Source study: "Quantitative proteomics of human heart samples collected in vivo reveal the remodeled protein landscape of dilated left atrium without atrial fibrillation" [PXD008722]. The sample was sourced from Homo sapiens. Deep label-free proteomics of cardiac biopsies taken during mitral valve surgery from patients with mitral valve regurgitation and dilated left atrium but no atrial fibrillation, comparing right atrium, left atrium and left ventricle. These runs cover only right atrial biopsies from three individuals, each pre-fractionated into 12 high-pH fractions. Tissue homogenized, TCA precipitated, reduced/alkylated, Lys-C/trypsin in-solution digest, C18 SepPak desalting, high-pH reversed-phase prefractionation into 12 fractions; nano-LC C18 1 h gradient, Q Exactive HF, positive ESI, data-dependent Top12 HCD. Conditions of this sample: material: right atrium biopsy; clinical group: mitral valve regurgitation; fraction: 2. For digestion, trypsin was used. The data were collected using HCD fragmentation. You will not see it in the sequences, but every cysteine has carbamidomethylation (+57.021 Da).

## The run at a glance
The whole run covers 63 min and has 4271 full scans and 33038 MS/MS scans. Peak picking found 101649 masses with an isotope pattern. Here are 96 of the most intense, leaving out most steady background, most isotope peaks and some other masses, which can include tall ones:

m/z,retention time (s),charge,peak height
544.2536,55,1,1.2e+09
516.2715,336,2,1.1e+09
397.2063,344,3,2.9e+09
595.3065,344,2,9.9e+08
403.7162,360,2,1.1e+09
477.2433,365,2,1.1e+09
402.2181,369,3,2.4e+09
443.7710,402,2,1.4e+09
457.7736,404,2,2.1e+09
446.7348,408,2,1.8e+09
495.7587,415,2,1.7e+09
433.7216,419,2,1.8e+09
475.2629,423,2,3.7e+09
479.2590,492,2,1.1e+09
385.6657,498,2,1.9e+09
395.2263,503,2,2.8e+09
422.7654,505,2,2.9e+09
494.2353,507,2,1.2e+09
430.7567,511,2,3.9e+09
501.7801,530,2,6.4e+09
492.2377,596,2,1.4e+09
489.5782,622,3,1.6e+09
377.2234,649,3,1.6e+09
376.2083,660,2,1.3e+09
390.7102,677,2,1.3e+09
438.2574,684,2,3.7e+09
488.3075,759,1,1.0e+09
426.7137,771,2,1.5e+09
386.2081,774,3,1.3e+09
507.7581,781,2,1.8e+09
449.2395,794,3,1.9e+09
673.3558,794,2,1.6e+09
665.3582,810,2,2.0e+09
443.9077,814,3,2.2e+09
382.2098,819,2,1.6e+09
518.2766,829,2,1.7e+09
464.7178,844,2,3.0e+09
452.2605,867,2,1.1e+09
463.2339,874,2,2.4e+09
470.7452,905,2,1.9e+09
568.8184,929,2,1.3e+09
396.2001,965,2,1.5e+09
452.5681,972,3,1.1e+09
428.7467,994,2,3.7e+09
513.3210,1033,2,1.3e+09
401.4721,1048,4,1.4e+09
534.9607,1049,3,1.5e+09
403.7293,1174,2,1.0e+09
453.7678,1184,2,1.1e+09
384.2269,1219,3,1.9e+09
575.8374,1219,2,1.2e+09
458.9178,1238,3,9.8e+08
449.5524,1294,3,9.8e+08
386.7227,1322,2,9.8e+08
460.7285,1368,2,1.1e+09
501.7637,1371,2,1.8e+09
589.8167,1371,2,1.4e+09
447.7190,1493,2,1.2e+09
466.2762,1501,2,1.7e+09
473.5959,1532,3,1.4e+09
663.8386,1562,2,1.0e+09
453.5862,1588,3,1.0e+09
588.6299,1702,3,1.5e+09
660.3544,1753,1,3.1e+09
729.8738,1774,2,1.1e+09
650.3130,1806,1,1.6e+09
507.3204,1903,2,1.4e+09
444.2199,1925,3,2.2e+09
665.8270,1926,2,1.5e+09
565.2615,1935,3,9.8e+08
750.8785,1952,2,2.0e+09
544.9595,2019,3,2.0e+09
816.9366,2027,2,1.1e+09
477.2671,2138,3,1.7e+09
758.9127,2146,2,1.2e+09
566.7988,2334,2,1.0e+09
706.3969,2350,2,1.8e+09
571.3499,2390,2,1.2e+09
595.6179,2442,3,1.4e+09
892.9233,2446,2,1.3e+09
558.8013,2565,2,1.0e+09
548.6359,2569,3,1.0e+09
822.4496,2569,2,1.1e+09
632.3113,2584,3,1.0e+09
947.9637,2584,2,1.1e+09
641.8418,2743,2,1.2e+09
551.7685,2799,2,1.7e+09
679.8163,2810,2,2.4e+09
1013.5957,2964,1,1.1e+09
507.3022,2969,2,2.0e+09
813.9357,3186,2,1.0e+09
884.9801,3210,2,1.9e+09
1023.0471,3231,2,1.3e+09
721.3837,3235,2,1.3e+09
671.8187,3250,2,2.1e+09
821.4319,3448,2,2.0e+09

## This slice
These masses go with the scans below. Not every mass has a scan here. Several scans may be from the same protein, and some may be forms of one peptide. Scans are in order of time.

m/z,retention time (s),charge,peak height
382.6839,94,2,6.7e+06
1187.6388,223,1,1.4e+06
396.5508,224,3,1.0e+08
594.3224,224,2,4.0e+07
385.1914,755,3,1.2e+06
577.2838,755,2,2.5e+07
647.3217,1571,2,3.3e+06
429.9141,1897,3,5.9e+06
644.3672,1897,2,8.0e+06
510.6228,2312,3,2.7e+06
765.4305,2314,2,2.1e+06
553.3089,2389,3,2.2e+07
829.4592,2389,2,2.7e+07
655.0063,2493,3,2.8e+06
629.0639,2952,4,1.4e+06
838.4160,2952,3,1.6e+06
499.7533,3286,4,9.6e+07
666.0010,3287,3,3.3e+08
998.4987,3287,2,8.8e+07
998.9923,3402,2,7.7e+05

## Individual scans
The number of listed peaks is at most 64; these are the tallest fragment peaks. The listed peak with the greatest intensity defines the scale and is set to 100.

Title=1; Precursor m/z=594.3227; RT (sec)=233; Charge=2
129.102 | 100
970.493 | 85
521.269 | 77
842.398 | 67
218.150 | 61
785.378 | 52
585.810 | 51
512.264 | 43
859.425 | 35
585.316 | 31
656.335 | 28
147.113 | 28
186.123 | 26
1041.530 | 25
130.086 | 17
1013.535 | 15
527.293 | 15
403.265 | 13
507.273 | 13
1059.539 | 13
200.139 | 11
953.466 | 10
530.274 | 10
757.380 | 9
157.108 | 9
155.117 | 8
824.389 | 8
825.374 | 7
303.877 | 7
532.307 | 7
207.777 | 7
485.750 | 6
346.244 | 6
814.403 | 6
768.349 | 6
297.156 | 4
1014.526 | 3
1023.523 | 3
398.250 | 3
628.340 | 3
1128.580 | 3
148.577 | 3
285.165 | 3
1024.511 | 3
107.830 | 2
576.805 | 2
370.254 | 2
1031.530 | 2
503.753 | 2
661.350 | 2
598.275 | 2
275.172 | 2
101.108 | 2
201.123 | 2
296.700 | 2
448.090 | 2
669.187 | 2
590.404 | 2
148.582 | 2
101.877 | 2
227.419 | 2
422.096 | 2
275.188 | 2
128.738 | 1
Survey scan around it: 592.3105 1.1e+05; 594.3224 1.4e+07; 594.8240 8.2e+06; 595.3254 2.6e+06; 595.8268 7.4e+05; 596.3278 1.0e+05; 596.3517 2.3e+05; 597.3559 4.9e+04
What it could be:
1) RQLEEEGKAK (confident)
From: Myosin-6 (MYH6, P13533)
Fragment ions:
- y1, 147.11
- y2, 218.15
- y3, 346.24
- y4, 403.27
- y5, 532.31
- y6, 661.35
- y9, 1031.53
- b2, 285.17
- b3, 398.25
- b4, 527.29
- b5, 656.34
- b6, 785.38
- b7, 842.40
- b8, 970.49
- b8^2+, 485.75
- b9, 1041.53
- b9^2+, 521.27
- y1-H2O, 129.10
- y1-NH3, 130.09
- y2-H2O, 200.14
- y2-NH3, 201.12
- b6-NH3, 768.35
- b7-H2O, 824.39
- b7-NH3, 825.37
- b8-NH3, 953.47
- b9-H2O, 1023.52
- b9-NH3, 1024.51
- b9-H2O^2+, 512.26
- a3, 370.25
- a5, 628.34
- a6, 757.38
- a7, 814.40
- a9, 1013.54
- precursor-H2O^2+, 585.32
- precursor-NH3^2+, 585.81
- int(GK), 186.12
- immonium K, 101.11

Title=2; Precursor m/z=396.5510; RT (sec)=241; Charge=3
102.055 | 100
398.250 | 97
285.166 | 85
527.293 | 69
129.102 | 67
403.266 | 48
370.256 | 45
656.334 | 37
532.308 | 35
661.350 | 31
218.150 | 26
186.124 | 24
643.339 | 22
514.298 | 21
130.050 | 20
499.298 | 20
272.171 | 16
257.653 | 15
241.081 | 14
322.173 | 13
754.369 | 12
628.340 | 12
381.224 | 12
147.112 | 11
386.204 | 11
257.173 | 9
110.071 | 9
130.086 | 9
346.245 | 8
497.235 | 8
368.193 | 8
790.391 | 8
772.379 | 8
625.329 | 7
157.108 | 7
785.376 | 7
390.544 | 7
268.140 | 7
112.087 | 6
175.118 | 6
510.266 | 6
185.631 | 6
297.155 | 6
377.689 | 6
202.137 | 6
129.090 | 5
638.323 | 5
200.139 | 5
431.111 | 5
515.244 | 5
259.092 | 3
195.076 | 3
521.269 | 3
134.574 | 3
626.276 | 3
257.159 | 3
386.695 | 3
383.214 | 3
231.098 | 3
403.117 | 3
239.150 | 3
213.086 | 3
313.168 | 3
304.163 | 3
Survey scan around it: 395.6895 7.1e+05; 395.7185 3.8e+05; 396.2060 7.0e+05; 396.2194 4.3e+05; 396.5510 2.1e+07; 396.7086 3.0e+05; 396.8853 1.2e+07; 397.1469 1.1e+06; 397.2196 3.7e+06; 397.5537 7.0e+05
Same neutral mass as scan 1, in a different charge state and at about the same time. Recurring here: that scan's b6, b9^2+, y1, y2, y3, y4, y5 and y6.
What it could be:
1) RQLEEEGKAK (confident)
From: Myosin-6 (MYH6, P13533)
Fragment ions:
- y1, 147.11
- y2, 218.15
- y3, 346.25
- y4, 403.27
- y4^2+, 202.14
- y5, 532.31
- y6, 661.35
- y7, 790.39
- b2, 285.17
- b3, 398.25
- b4, 527.29
- b5, 656.33
- b6, 785.38
- b9^2+, 521.27
- y1-H2O, 129.10
- y1-NH3, 130.09
- y2-H2O, 200.14
- y5-H2O, 514.30
- y5-H2O^2+, 257.65
- y6-H2O, 643.34
- y6-H2O^2+, 322.17
- y7-H2O, 772.38
- y7-H2O^2+, 386.70
- b2-NH3, 268.14
- b2-NH3^2+, 134.57
- b3-NH3, 381.22
- b4-NH3, 510.27
- b5-H2O, 638.32
- a2, 257.17
- a3, 370.26
- a4, 499.30
- a5, 628.34
- precursor-H2O^3+, 390.54
- int(GK), 186.12
- int(EE-CO), 231.10
- int(EE-H2O), 241.08
- int(GKA), 257.16
- int(EE), 259.09
- int(EGKA), 386.20
- immonium E, 102.06
- immonium R-NH3, 112.09

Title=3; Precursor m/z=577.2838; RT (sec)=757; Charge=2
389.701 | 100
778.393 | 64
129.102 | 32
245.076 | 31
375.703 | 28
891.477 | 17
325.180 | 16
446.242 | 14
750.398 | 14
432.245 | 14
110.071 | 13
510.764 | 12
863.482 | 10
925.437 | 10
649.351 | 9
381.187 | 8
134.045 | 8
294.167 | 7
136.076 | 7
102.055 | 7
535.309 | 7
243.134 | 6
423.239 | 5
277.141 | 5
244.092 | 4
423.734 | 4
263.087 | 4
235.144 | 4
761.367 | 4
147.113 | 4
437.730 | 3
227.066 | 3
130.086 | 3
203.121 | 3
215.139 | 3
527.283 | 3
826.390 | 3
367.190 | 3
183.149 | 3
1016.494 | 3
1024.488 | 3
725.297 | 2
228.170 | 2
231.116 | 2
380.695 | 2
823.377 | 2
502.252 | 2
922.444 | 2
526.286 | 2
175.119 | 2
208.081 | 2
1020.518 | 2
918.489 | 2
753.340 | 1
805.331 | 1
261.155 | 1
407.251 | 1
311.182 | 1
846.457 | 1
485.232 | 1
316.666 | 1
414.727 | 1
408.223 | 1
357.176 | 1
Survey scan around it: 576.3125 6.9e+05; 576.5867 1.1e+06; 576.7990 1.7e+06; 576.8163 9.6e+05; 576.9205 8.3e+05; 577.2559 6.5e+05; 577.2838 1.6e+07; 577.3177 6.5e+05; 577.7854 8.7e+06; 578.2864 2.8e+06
What it could be:
1) HRLQNEIED (confident)
From: Myosin-6 (MYH6, P13533) (or a close relative)
Fragment ions:
- y1, 134.05
- y2, 263.09
- y8, 1016.49
- b2, 294.17
- b3, 407.25
- b4, 535.31
- b5, 649.35
- b5^2+, 325.18
- b6, 778.39
- b6^2+, 389.70
- b7, 891.48
- b7^2+, 446.24
- b8, 1020.52
- b8^2+, 510.76
- y2-H2O, 245.08
- b2-NH3, 277.14
- b5-NH3^2+, 316.67
- b6-NH3, 761.37
- b6-H2O^2+, 380.70
- b6-NH3^2+, 381.19
- b7-NH3^2+, 437.73
- b8-NH3^2+, 502.25
- a6, 750.40
- a7, 863.48
- int(EI-CO), 215.14
- int(EI), 243.13
- int(NE), 244.09
- int(NEI), 357.18
- int(LQNE), 485.23
- immonium E, 102.06
- immonium H, 110.07

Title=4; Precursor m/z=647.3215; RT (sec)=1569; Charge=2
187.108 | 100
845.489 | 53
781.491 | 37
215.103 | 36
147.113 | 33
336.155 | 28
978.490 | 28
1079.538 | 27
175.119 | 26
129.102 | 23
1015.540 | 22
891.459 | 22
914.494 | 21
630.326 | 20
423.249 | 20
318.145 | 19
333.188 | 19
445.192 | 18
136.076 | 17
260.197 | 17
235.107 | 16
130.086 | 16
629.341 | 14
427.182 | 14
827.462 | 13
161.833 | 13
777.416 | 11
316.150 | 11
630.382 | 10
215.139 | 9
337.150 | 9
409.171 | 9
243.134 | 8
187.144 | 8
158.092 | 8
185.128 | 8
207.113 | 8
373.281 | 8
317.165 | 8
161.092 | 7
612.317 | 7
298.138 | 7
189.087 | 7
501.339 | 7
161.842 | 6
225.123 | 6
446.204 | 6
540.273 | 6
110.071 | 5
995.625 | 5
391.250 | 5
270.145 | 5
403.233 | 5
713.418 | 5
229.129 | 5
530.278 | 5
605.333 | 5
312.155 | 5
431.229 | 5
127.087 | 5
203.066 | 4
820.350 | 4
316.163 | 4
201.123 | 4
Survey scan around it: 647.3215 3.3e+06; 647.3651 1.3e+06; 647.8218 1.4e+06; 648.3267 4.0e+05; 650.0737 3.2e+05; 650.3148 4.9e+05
What it could be:
1) DVTSNM[Oxidation]EQIIK (confident)
From: Myosin-6 (MYH6, P13533) (or a close relative)
Fragment ions:
- y1, 147.11
- y2, 260.20
- y3, 373.28
- y4, 501.34
- y5, 630.38
- y6, 777.42
- y7, 891.46
- y8, 978.49
- y9, 1079.54
- y9^2+, 540.27
- b2, 215.10
- b3, 316.15
- y1-H2O, 129.10
- y1-NH3, 130.09
- y6-CH4SO, 713.42
- y7-CH4SO, 827.46
- y8-CH4SO, 914.49
- y9-CH4SO, 1015.54
- b3-H2O, 298.14
- a2, 187.11

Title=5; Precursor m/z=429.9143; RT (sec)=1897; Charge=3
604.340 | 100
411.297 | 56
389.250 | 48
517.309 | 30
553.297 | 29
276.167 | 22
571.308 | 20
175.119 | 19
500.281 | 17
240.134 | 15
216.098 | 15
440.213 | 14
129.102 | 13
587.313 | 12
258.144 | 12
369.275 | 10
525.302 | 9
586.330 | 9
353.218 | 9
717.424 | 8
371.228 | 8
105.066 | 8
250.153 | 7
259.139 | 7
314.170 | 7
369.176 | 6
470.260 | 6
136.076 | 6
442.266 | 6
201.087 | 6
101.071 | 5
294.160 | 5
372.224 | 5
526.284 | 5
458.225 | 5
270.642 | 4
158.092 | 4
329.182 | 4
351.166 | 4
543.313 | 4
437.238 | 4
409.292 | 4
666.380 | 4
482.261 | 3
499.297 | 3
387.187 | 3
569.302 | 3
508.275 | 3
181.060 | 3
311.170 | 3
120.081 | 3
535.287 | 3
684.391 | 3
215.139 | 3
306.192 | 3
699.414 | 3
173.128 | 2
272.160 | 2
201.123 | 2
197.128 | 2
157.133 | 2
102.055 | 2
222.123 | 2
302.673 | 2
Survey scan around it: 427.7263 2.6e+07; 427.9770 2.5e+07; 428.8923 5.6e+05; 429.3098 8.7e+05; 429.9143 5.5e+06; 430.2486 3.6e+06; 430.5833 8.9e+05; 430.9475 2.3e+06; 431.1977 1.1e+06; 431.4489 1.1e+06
What it could be:
1) EKEALISQLTR (confident)
From: Myosin-6 (MYH6, P13533) (or a close relative)
Fragment ions:
- y1, 175.12
- y2, 276.17
- y3, 389.25
- y4, 517.31
- y5, 604.34
- y5^2+, 302.67
- y6, 717.42
- b2, 258.14
- b3, 387.19
- b4, 458.23
- b5, 571.31
- b6, 684.39
- y1-NH3, 158.09
- y2-NH3, 259.14
- y3-NH3, 372.22
- y4-H2O, 499.30
- y4-NH3, 500.28
- y4-H2O^2+, 250.15
- y5-H2O, 586.33
- y5-NH3, 587.31
- y5-NH3^2+, 294.16
- y6-H2O, 699.41
- y8-H2O^2+, 442.27
- b2-H2O, 240.13
- b3-H2O, 369.18
- b4-H2O, 440.21
- b5-H2O, 553.30
- b6-H2O, 666.38
- a1, 102.06
- a5, 543.31
- int(IS-CO), 173.13
- int(LT-H2O), 197.13
- int(EA), 201.09
- int(IS), 201.12
- int(LT), 215.14
- int(SQ), 216.10
- int(KEA-H2O), 311.17
- int(EAL), 314.17
- int(KEA), 329.18
- immonium Q, 101.07

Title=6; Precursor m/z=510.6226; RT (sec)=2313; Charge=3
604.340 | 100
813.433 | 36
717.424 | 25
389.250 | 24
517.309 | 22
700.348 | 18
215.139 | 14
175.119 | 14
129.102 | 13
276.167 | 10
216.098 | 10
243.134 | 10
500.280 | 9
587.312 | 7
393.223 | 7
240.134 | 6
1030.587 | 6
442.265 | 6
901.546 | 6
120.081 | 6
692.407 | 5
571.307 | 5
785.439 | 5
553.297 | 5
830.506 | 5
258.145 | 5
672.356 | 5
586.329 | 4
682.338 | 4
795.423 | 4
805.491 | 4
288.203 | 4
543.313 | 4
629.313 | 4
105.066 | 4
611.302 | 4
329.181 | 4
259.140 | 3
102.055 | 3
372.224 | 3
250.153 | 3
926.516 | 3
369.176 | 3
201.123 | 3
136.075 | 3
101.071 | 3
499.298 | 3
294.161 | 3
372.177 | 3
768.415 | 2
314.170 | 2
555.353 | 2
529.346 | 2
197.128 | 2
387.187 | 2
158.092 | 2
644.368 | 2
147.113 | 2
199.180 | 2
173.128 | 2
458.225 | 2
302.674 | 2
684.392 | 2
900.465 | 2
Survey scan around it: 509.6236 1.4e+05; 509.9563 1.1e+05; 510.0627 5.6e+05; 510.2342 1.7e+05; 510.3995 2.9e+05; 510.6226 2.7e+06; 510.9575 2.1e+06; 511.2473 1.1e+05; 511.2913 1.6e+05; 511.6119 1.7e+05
Compared with scan 5, this peptide measures about 242.12 Da heavier. Recurring here: that scan's y1, y2, y3, y4, y5, y5^2+ and y6. Moved by the same mass: that scan's b3 to 629.31 (b5 here), b4 to 700.35 (b6 here), b5 to 813.43 (b7 here), b6 to 926.52 (b8 here).
What it could be:
1) LEEKEALISQLTR (confident)
From: Myosin-6 (MYH6, P13533)
Fragment ions:
- y1, 175.12
- y2, 276.17
- y3, 389.25
- y4, 517.31
- y5, 604.34
- y5^2+, 302.67
- y6, 717.42
- y7, 830.51
- y8, 901.55
- y9, 1030.59
- y11^2+, 644.37
- b2, 243.13
- b3, 372.18
- b5, 629.31
- b6, 700.35
- b7, 813.43
- b8, 926.52
- b10^2+, 571.31
- y1-NH3, 158.09
- y2-NH3, 259.14
- y3-NH3, 372.22
- y4-H2O, 499.30
- y4-H2O^2+, 250.15
- y5-H2O, 586.33
- y5-NH3, 587.31
- y5-NH3^2+, 294.16
- b5-H2O, 611.30
- b6-H2O, 682.34
- b7-H2O, 795.42
- a2, 215.14
- a6, 672.36
- a7, 785.44
- int(IS-CO), 173.13
- int(IS), 201.12
- int(SQ), 216.10
- int(EK-H2O), 240.13
- int(EK), 258.15
- int(EAL), 314.17
- int(KEA), 329.18
- int(EEK-H2O), 369.18
- int(EEK), 387.19
- int(KEAL), 442.27
- int(EKEA), 458.23
- immonium Q, 101.07
- immonium E, 102.06

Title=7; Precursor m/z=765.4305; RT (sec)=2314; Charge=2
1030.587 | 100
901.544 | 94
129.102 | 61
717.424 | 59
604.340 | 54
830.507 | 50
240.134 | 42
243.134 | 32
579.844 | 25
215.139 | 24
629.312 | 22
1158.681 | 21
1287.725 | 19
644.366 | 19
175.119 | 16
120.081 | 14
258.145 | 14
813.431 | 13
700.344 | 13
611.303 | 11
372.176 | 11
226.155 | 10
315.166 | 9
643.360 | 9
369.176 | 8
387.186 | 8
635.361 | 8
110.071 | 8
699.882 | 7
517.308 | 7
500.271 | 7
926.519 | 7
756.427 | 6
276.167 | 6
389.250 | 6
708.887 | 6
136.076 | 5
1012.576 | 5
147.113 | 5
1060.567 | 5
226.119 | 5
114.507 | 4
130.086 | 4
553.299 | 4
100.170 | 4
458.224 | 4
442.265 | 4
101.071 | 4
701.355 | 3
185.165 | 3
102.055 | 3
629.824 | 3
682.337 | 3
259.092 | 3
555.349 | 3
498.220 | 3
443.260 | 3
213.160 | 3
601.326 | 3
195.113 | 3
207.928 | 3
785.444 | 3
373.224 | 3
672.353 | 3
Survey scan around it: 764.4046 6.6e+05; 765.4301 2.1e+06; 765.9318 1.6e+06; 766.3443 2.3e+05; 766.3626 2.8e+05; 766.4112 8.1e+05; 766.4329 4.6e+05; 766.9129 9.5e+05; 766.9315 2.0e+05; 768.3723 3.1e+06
Same neutral mass as scan 6, at another charge and at about the same time. Shared peaks include that scan's y3, y4, y5, y6, y7, y8, y9 and y11^2+.
What it could be:
1) LEEKEALISQLTR (confident)
From: Myosin-6 (MYH6, P13533)
Fragment ions:
- y1, 175.12
- y2, 276.17
- y3, 389.25
- y4, 517.31
- y5, 604.34
- y6, 717.42
- y7, 830.51
- y8, 901.54
- y9, 1030.59
- y10, 1158.68
- y10^2+, 579.84
- y11, 1287.73
- y11^2+, 644.37
- y12^2+, 708.89
- b2, 243.13
- b3, 372.18
- b4, 500.27
- b5, 629.31
- b6, 700.34
- b7, 813.43
- b8, 926.52
- y9-H2O, 1012.58
- y11-H2O^2+, 635.36
- y12-H2O^2+, 699.88
- b5-H2O, 611.30
- b6-H2O, 682.34
- a2, 215.14
- a6, 672.35
- a7, 785.44
- precursor-H2O^2+, 756.43
- int(EK-H2O), 240.13
- int(EK), 258.15
- int(EE), 259.09
- int(EEK-H2O), 369.18
- int(EEK), 387.19
- int(KEAL), 442.27
- int(EKEA), 458.22
- immonium Q, 101.07
- immonium E, 102.06

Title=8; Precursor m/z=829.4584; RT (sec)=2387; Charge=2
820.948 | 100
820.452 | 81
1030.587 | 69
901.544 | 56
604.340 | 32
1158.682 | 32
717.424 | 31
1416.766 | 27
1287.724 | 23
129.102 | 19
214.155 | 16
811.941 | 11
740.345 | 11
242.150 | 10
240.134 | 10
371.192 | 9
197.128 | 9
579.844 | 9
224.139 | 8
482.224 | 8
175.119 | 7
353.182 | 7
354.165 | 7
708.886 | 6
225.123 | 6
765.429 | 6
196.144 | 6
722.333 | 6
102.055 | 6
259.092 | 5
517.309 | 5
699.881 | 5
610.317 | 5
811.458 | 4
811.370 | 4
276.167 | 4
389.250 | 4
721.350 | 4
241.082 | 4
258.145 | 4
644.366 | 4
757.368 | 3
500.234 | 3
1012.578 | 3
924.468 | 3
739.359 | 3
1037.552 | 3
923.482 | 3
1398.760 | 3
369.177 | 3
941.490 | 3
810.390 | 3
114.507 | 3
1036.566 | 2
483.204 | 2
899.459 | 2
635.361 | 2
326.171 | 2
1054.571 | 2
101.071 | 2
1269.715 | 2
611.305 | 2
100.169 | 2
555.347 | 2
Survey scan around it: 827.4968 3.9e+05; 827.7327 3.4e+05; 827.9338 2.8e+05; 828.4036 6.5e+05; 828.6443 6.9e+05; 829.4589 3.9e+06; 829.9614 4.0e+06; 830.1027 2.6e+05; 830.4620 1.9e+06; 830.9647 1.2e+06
Relative to scan 7, the neutral mass is about 128.06 Da heavier. Shared peaks include scan 7's y6, y8, y9, y10, y10^2+, y11, y11^2+ and y12^2+. Shifted by that mass: that scan's b2 to 371.19 (b3 here), b3 to 500.23 (b4 here), b5 to 757.37 (b6 here), b7 to 941.49 (b8 here), b8 to 1054.57 (b9 here).
What it could be:
1) QLEEKEALISQLTR (confident)
From: Myosin-6 (MYH6, P13533)
Fragment ions:
- y1, 175.12
- y2, 276.17
- y3, 389.25
- y4, 517.31
- y5, 604.34
- y6, 717.42
- y8, 901.54
- y9, 1030.59
- y10, 1158.68
- y10^2+, 579.84
- y11, 1287.72
- y11^2+, 644.37
- y12, 1416.77
- y12^2+, 708.89
- y13^2+, 765.43
- b2, 242.15
- b3, 371.19
- b4, 500.23
- b6, 757.37
- b8, 941.49
- b9, 1054.57
- y9-H2O, 1012.58
- y11-H2O, 1269.72
- y11-H2O^2+, 635.36
- y12-H2O, 1398.76
- y12-H2O^2+, 699.88
- b2-H2O, 224.14
- b2-NH3, 225.12
- b3-H2O, 353.18
- b3-NH3, 354.17
- b4-H2O, 482.22
- b4-NH3, 483.20
- b5-H2O, 610.32
- b5-NH3, 611.31
- b6-H2O, 739.36
- b6-NH3, 740.35
- b7-H2O, 810.39
- b8-H2O, 923.48
- b8-NH3, 924.47
- b9-H2O, 1036.57
- b9-NH3, 1037.55
- a1, 101.07
- a2, 214.16
- precursor-H2O^2+, 820.45
- precursor-NH3^2+, 820.95
- int(EK-H2O), 240.13
- int(EE-H2O), 241.08
- int(EK), 258.15
- int(EE), 259.09
- immonium E, 102.06

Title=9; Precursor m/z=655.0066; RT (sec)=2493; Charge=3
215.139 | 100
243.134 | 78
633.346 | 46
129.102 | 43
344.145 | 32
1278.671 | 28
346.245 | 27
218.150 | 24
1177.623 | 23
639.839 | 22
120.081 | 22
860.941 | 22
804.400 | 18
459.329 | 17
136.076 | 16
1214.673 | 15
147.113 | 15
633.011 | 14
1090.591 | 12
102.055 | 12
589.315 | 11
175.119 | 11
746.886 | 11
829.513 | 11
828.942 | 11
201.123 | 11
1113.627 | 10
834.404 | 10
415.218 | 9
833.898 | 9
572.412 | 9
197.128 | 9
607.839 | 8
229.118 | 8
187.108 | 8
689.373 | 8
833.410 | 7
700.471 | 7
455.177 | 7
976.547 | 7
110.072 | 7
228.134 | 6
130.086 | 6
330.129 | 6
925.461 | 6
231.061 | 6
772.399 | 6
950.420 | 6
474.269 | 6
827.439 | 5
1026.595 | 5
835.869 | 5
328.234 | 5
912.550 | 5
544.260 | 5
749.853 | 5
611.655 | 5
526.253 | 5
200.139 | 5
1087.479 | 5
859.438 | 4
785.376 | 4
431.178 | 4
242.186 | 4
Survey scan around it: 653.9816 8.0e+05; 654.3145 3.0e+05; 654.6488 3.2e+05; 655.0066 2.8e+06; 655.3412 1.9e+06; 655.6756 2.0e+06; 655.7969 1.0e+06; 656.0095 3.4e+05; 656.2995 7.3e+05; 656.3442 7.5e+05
What it could be:
1) LELDDVTSNM[Oxidation]EQIIKAK (confident)
From: Myosin-6 (MYH6, P13533) (or a close relative)
Fragment ions:
- y1, 147.11
- y2, 218.15
- y3, 346.25
- y4, 459.33
- y5, 572.41
- y6, 700.47
- y7, 829.51
- y8, 976.55
- y9, 1090.59
- y10, 1177.62
- y10^2+, 589.32
- y11, 1278.67
- y11^2+, 639.84
- y12^2+, 689.37
- y13^2+, 746.89
- y14^2+, 804.40
- y15^2+, 860.94
- y16^2+, 925.46
- b2, 243.13
- y1-H2O, 129.10
- y1-NH3, 130.09
- y2-H2O, 200.14
- y2-NH3, 201.12
- y3-H2O, 328.23
- y8-CH4SO, 912.55
- y9-CH4SO, 1026.60
- y10-CH4SO, 1113.63
- y11-CH4SO, 1214.67
- y11-CH4SO^2+, 607.84
- y14-CH4SO^2+, 772.40
- y15-CH4SO^2+, 828.94
- a2, 215.14
- int(LD), 229.12
- int(DD), 231.06
- int(IK), 242.19
- int(DDV), 330.13
- int(LDD), 344.15
- int(DDVT), 431.18
- immonium E, 102.06

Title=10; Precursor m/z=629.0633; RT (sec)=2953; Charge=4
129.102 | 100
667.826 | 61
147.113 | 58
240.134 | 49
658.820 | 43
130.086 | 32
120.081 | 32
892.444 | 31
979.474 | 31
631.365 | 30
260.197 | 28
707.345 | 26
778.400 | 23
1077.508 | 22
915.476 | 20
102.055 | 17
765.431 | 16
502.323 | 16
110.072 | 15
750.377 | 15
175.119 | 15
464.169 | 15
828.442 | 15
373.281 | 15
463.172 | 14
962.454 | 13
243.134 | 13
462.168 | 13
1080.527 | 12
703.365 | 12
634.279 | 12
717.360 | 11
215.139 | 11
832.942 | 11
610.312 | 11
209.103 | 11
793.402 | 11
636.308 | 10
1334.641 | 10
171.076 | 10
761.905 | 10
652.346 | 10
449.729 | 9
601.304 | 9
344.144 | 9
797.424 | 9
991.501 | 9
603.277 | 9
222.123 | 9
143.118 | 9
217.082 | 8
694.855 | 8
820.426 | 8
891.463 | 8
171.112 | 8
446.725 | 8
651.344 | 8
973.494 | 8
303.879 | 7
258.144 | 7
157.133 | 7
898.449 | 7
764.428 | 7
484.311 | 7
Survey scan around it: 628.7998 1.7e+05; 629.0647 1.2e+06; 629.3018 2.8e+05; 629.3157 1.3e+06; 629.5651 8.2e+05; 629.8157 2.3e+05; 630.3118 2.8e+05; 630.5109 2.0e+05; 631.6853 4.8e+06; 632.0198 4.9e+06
Against scan 4, the neutral mass is about 1219.60 Da heavier. Shared peaks include scan 4's y1, y2 and y3.
What it could be:
1) EKSEFKLELDDVTSNM[Oxidation]EQ[Deamidated]IIK (confident)
From: Myosin-6 (MYH6, P13533) (or a close relative)
Fragment ions:
- y1, 147.11
- y2, 260.20
- y3, 373.28
- y4, 502.32
- y5, 631.37
- y6, 778.40
- y7, 892.44
- y7^2+, 446.73
- y8, 979.47
- y9, 1080.53
- b2, 258.14
- b8, 991.50
- b10^2+, 610.31
- b11, 1334.64
- b11^2+, 667.83
- b12^2+, 717.36
- y1-H2O, 129.10
- y1-NH3, 130.09
- y4-H2O, 484.31
- y7-CH4SO, 828.44
- y8-CH4SO, 915.48
- y8-NH3, 962.45
- b2-H2O, 240.13
- b5-H2O, 603.28
- b8-H2O, 973.49
- b10-H2O^2+, 601.30
- b11-H2O^2+, 658.82
- a1, 102.06
- int(LE-CO), 215.14
- int(SE), 217.08
- int(LE), 243.13
- int(LDD), 344.14
- immonium F, 120.08

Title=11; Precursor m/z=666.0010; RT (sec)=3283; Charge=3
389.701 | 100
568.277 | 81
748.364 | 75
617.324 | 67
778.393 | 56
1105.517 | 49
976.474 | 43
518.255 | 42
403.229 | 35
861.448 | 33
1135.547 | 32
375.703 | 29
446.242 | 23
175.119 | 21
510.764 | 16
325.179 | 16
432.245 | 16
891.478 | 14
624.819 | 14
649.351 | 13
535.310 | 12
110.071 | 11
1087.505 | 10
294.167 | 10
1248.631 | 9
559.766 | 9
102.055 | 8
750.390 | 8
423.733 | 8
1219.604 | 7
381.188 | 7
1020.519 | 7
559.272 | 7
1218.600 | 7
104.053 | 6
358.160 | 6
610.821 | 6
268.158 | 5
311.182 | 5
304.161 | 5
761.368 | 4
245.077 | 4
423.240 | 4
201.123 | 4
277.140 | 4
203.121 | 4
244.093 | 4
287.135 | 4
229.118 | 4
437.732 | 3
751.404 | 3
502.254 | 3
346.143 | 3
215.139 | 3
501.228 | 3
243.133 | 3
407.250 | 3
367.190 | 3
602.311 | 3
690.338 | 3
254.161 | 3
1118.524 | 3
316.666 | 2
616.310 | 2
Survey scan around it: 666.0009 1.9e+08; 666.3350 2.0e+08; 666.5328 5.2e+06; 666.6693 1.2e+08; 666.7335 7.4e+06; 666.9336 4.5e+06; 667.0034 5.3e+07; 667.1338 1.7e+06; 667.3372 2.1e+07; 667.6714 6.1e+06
Against scan 3, this peptide measures about 842.43 Da heavier. Recurring here: that scan's b5, b5^2+, b6, b6^2+, b7, b7^2+, b8 and b8^2+. Moved by the same mass: that scan's y1 to 976.47 (y8 here), y2 to 1105.52 (y9 here).
What it could be:
1) HRLQNEIEDLMVDVER (confident)
From: Myosin-6 (MYH6, P13533) (or a close relative)
Fragment ions:
- y1, 175.12
- y2, 304.16
- y3, 403.23
- y4, 518.26
- y5, 617.32
- y6, 748.36
- y7, 861.45
- y8, 976.47
- y9, 1105.52
- y10, 1218.60
- b2, 294.17
- b3, 407.25
- b4, 535.31
- b4^2+, 268.16
- b5, 649.35
- b5^2+, 325.18
- b6, 778.39
- b6^2+, 389.70
- b7, 891.48
- b7^2+, 446.24
- b8, 1020.52
- b8^2+, 510.76
- b9, 1135.55
- b9^2+, 568.28
- b10, 1248.63
- b10^2+, 624.82
- b11^2+, 690.34
- y2-NH3, 287.14
- y4-NH3, 501.23
- y9-H2O, 1087.51
- b2-NH3, 277.14
- b5-NH3^2+, 316.67
- b6-NH3, 761.37
- b6-NH3^2+, 381.19
- b7-NH3^2+, 437.73
- b8-NH3^2+, 502.25
- b9-NH3, 1118.52
- b9-H2O^2+, 559.27
- b9-NH3^2+, 559.77
- b10-NH3^2+, 616.31
- int(DL-CO), 201.12
- int(EI-CO), 215.14
- int(DL), 229.12
- int(EI), 243.13
- int(NE), 244.09
- int(ED), 245.08
- int(MVD), 346.14
- int(IED), 358.16
- immonium E, 102.06
- immonium M, 104.05
- immonium H, 110.07
- y10 iso1, 1219.60

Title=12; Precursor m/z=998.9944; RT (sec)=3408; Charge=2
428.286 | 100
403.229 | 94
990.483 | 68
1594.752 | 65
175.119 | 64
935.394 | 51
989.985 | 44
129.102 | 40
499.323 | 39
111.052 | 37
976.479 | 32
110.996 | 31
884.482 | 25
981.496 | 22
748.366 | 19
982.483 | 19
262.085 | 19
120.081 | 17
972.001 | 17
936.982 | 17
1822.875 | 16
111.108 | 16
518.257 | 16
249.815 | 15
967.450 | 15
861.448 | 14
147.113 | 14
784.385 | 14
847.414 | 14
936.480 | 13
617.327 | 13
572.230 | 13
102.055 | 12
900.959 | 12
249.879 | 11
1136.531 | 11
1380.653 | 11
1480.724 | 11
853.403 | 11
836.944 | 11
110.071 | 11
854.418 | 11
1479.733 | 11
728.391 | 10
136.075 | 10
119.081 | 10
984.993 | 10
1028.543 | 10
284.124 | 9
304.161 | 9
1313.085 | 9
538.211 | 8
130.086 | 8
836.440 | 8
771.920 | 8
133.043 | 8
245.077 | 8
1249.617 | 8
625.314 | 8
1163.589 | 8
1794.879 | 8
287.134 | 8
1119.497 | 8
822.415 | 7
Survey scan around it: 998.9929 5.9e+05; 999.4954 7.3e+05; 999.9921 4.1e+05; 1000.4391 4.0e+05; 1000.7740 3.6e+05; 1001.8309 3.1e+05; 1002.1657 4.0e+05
Compared with scan 11, the neutral mass is about 0.99 Da heavier. The peaks in common include that scan's y1, y2, y3, y4, y5, y6, y7 and y8. Shifted by that mass, divided by the ion's charge: scan 11's b9 to 1136.53, b10 to 1249.62, b10^2+ to 625.31.
What it could be:
1) HRLQ[Deamidated]NEIEDLMVDVER (tentative)
2) HRLQN[Deamidated]EIEDLMVDVER (doubtful)
The fragments leave the site open.
From: Myosin-6 (MYH6, P13533) (or a close relative)
Fragment ions for the first candidate:
- y1, 175.12
- y2, 304.16
- y3, 403.23
- y4, 518.26
- y5, 617.33
- y6, 748.37
- y7, 861.45
- y8, 976.48
- b9, 1136.53
- b10, 1249.62
- b10^2+, 625.31
- b11, 1380.65
- b12, 1479.73
- b13, 1594.75
- b14^2+, 847.41
- b15, 1822.88
- y2-NH3, 287.13
- b9-NH3, 1119.50
- a15, 1794.88
- precursor-H2O^2+, 989.99
- precursor-NH3^2+, 990.48
- int(ED), 245.08
- immonium E, 102.06
- immonium H, 110.07
- b12 iso1, 1480.72

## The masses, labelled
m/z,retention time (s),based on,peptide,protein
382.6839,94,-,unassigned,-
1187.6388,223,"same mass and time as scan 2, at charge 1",RQLEEEGKAK,MYH6
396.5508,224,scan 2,RQLEEEGKAK,MYH6
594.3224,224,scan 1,RQLEEEGKAK,MYH6
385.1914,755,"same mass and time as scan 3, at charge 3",HRLQNEIED,MYH6 (or a close relative)
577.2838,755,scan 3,HRLQNEIED,MYH6 (or a close relative)
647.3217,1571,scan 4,DVTSNM[Oxidation]EQIIK,MYH6 (or a close relative)
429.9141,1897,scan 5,EKEALISQLTR,MYH6 (or a close relative)
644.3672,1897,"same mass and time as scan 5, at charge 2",EKEALISQLTR,MYH6 (or a close relative)
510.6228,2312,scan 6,LEEKEALISQLTR,MYH6
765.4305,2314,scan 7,LEEKEALISQLTR,MYH6
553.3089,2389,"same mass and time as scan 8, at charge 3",QLEEKEALISQLTR,MYH6
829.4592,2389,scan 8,QLEEKEALISQLTR,MYH6
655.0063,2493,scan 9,LELDDVTSNM[Oxidation]EQIIKAK,MYH6 (or a close relative)
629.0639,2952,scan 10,EKSEFKLELDDVTSNM[Oxidation]EQ[Deamidated]IIK,MYH6 (or a close relative)
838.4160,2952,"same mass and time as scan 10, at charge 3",EKSEFKLELDDVTSNM[Oxidation]EQ[Deamidated]IIK,MYH6 (or a close relative)
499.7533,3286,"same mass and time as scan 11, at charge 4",HRLQNEIEDLMVDVER,MYH6 (or a close relative)
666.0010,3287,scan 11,HRLQNEIEDLMVDVER,MYH6 (or a close relative)
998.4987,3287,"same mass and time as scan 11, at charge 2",HRLQNEIEDLMVDVER,MYH6 (or a close relative)
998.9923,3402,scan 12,HRLQ[Deamidated]NEIEDLMVDVER (site uncertain),MYH6 (or a close relative)

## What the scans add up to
- Scans 1, 2, 3, 4, 5, 6, 7, 8, 9, 10, 11 and 12: 9 peptides of Myosin-6 (MYH6, P13533). These scans cover residues 1222-1244, 1292-1305, 1319-1328 and 1421-1436 of its 1939 residues. 6 of the peptides could also come from a close relative.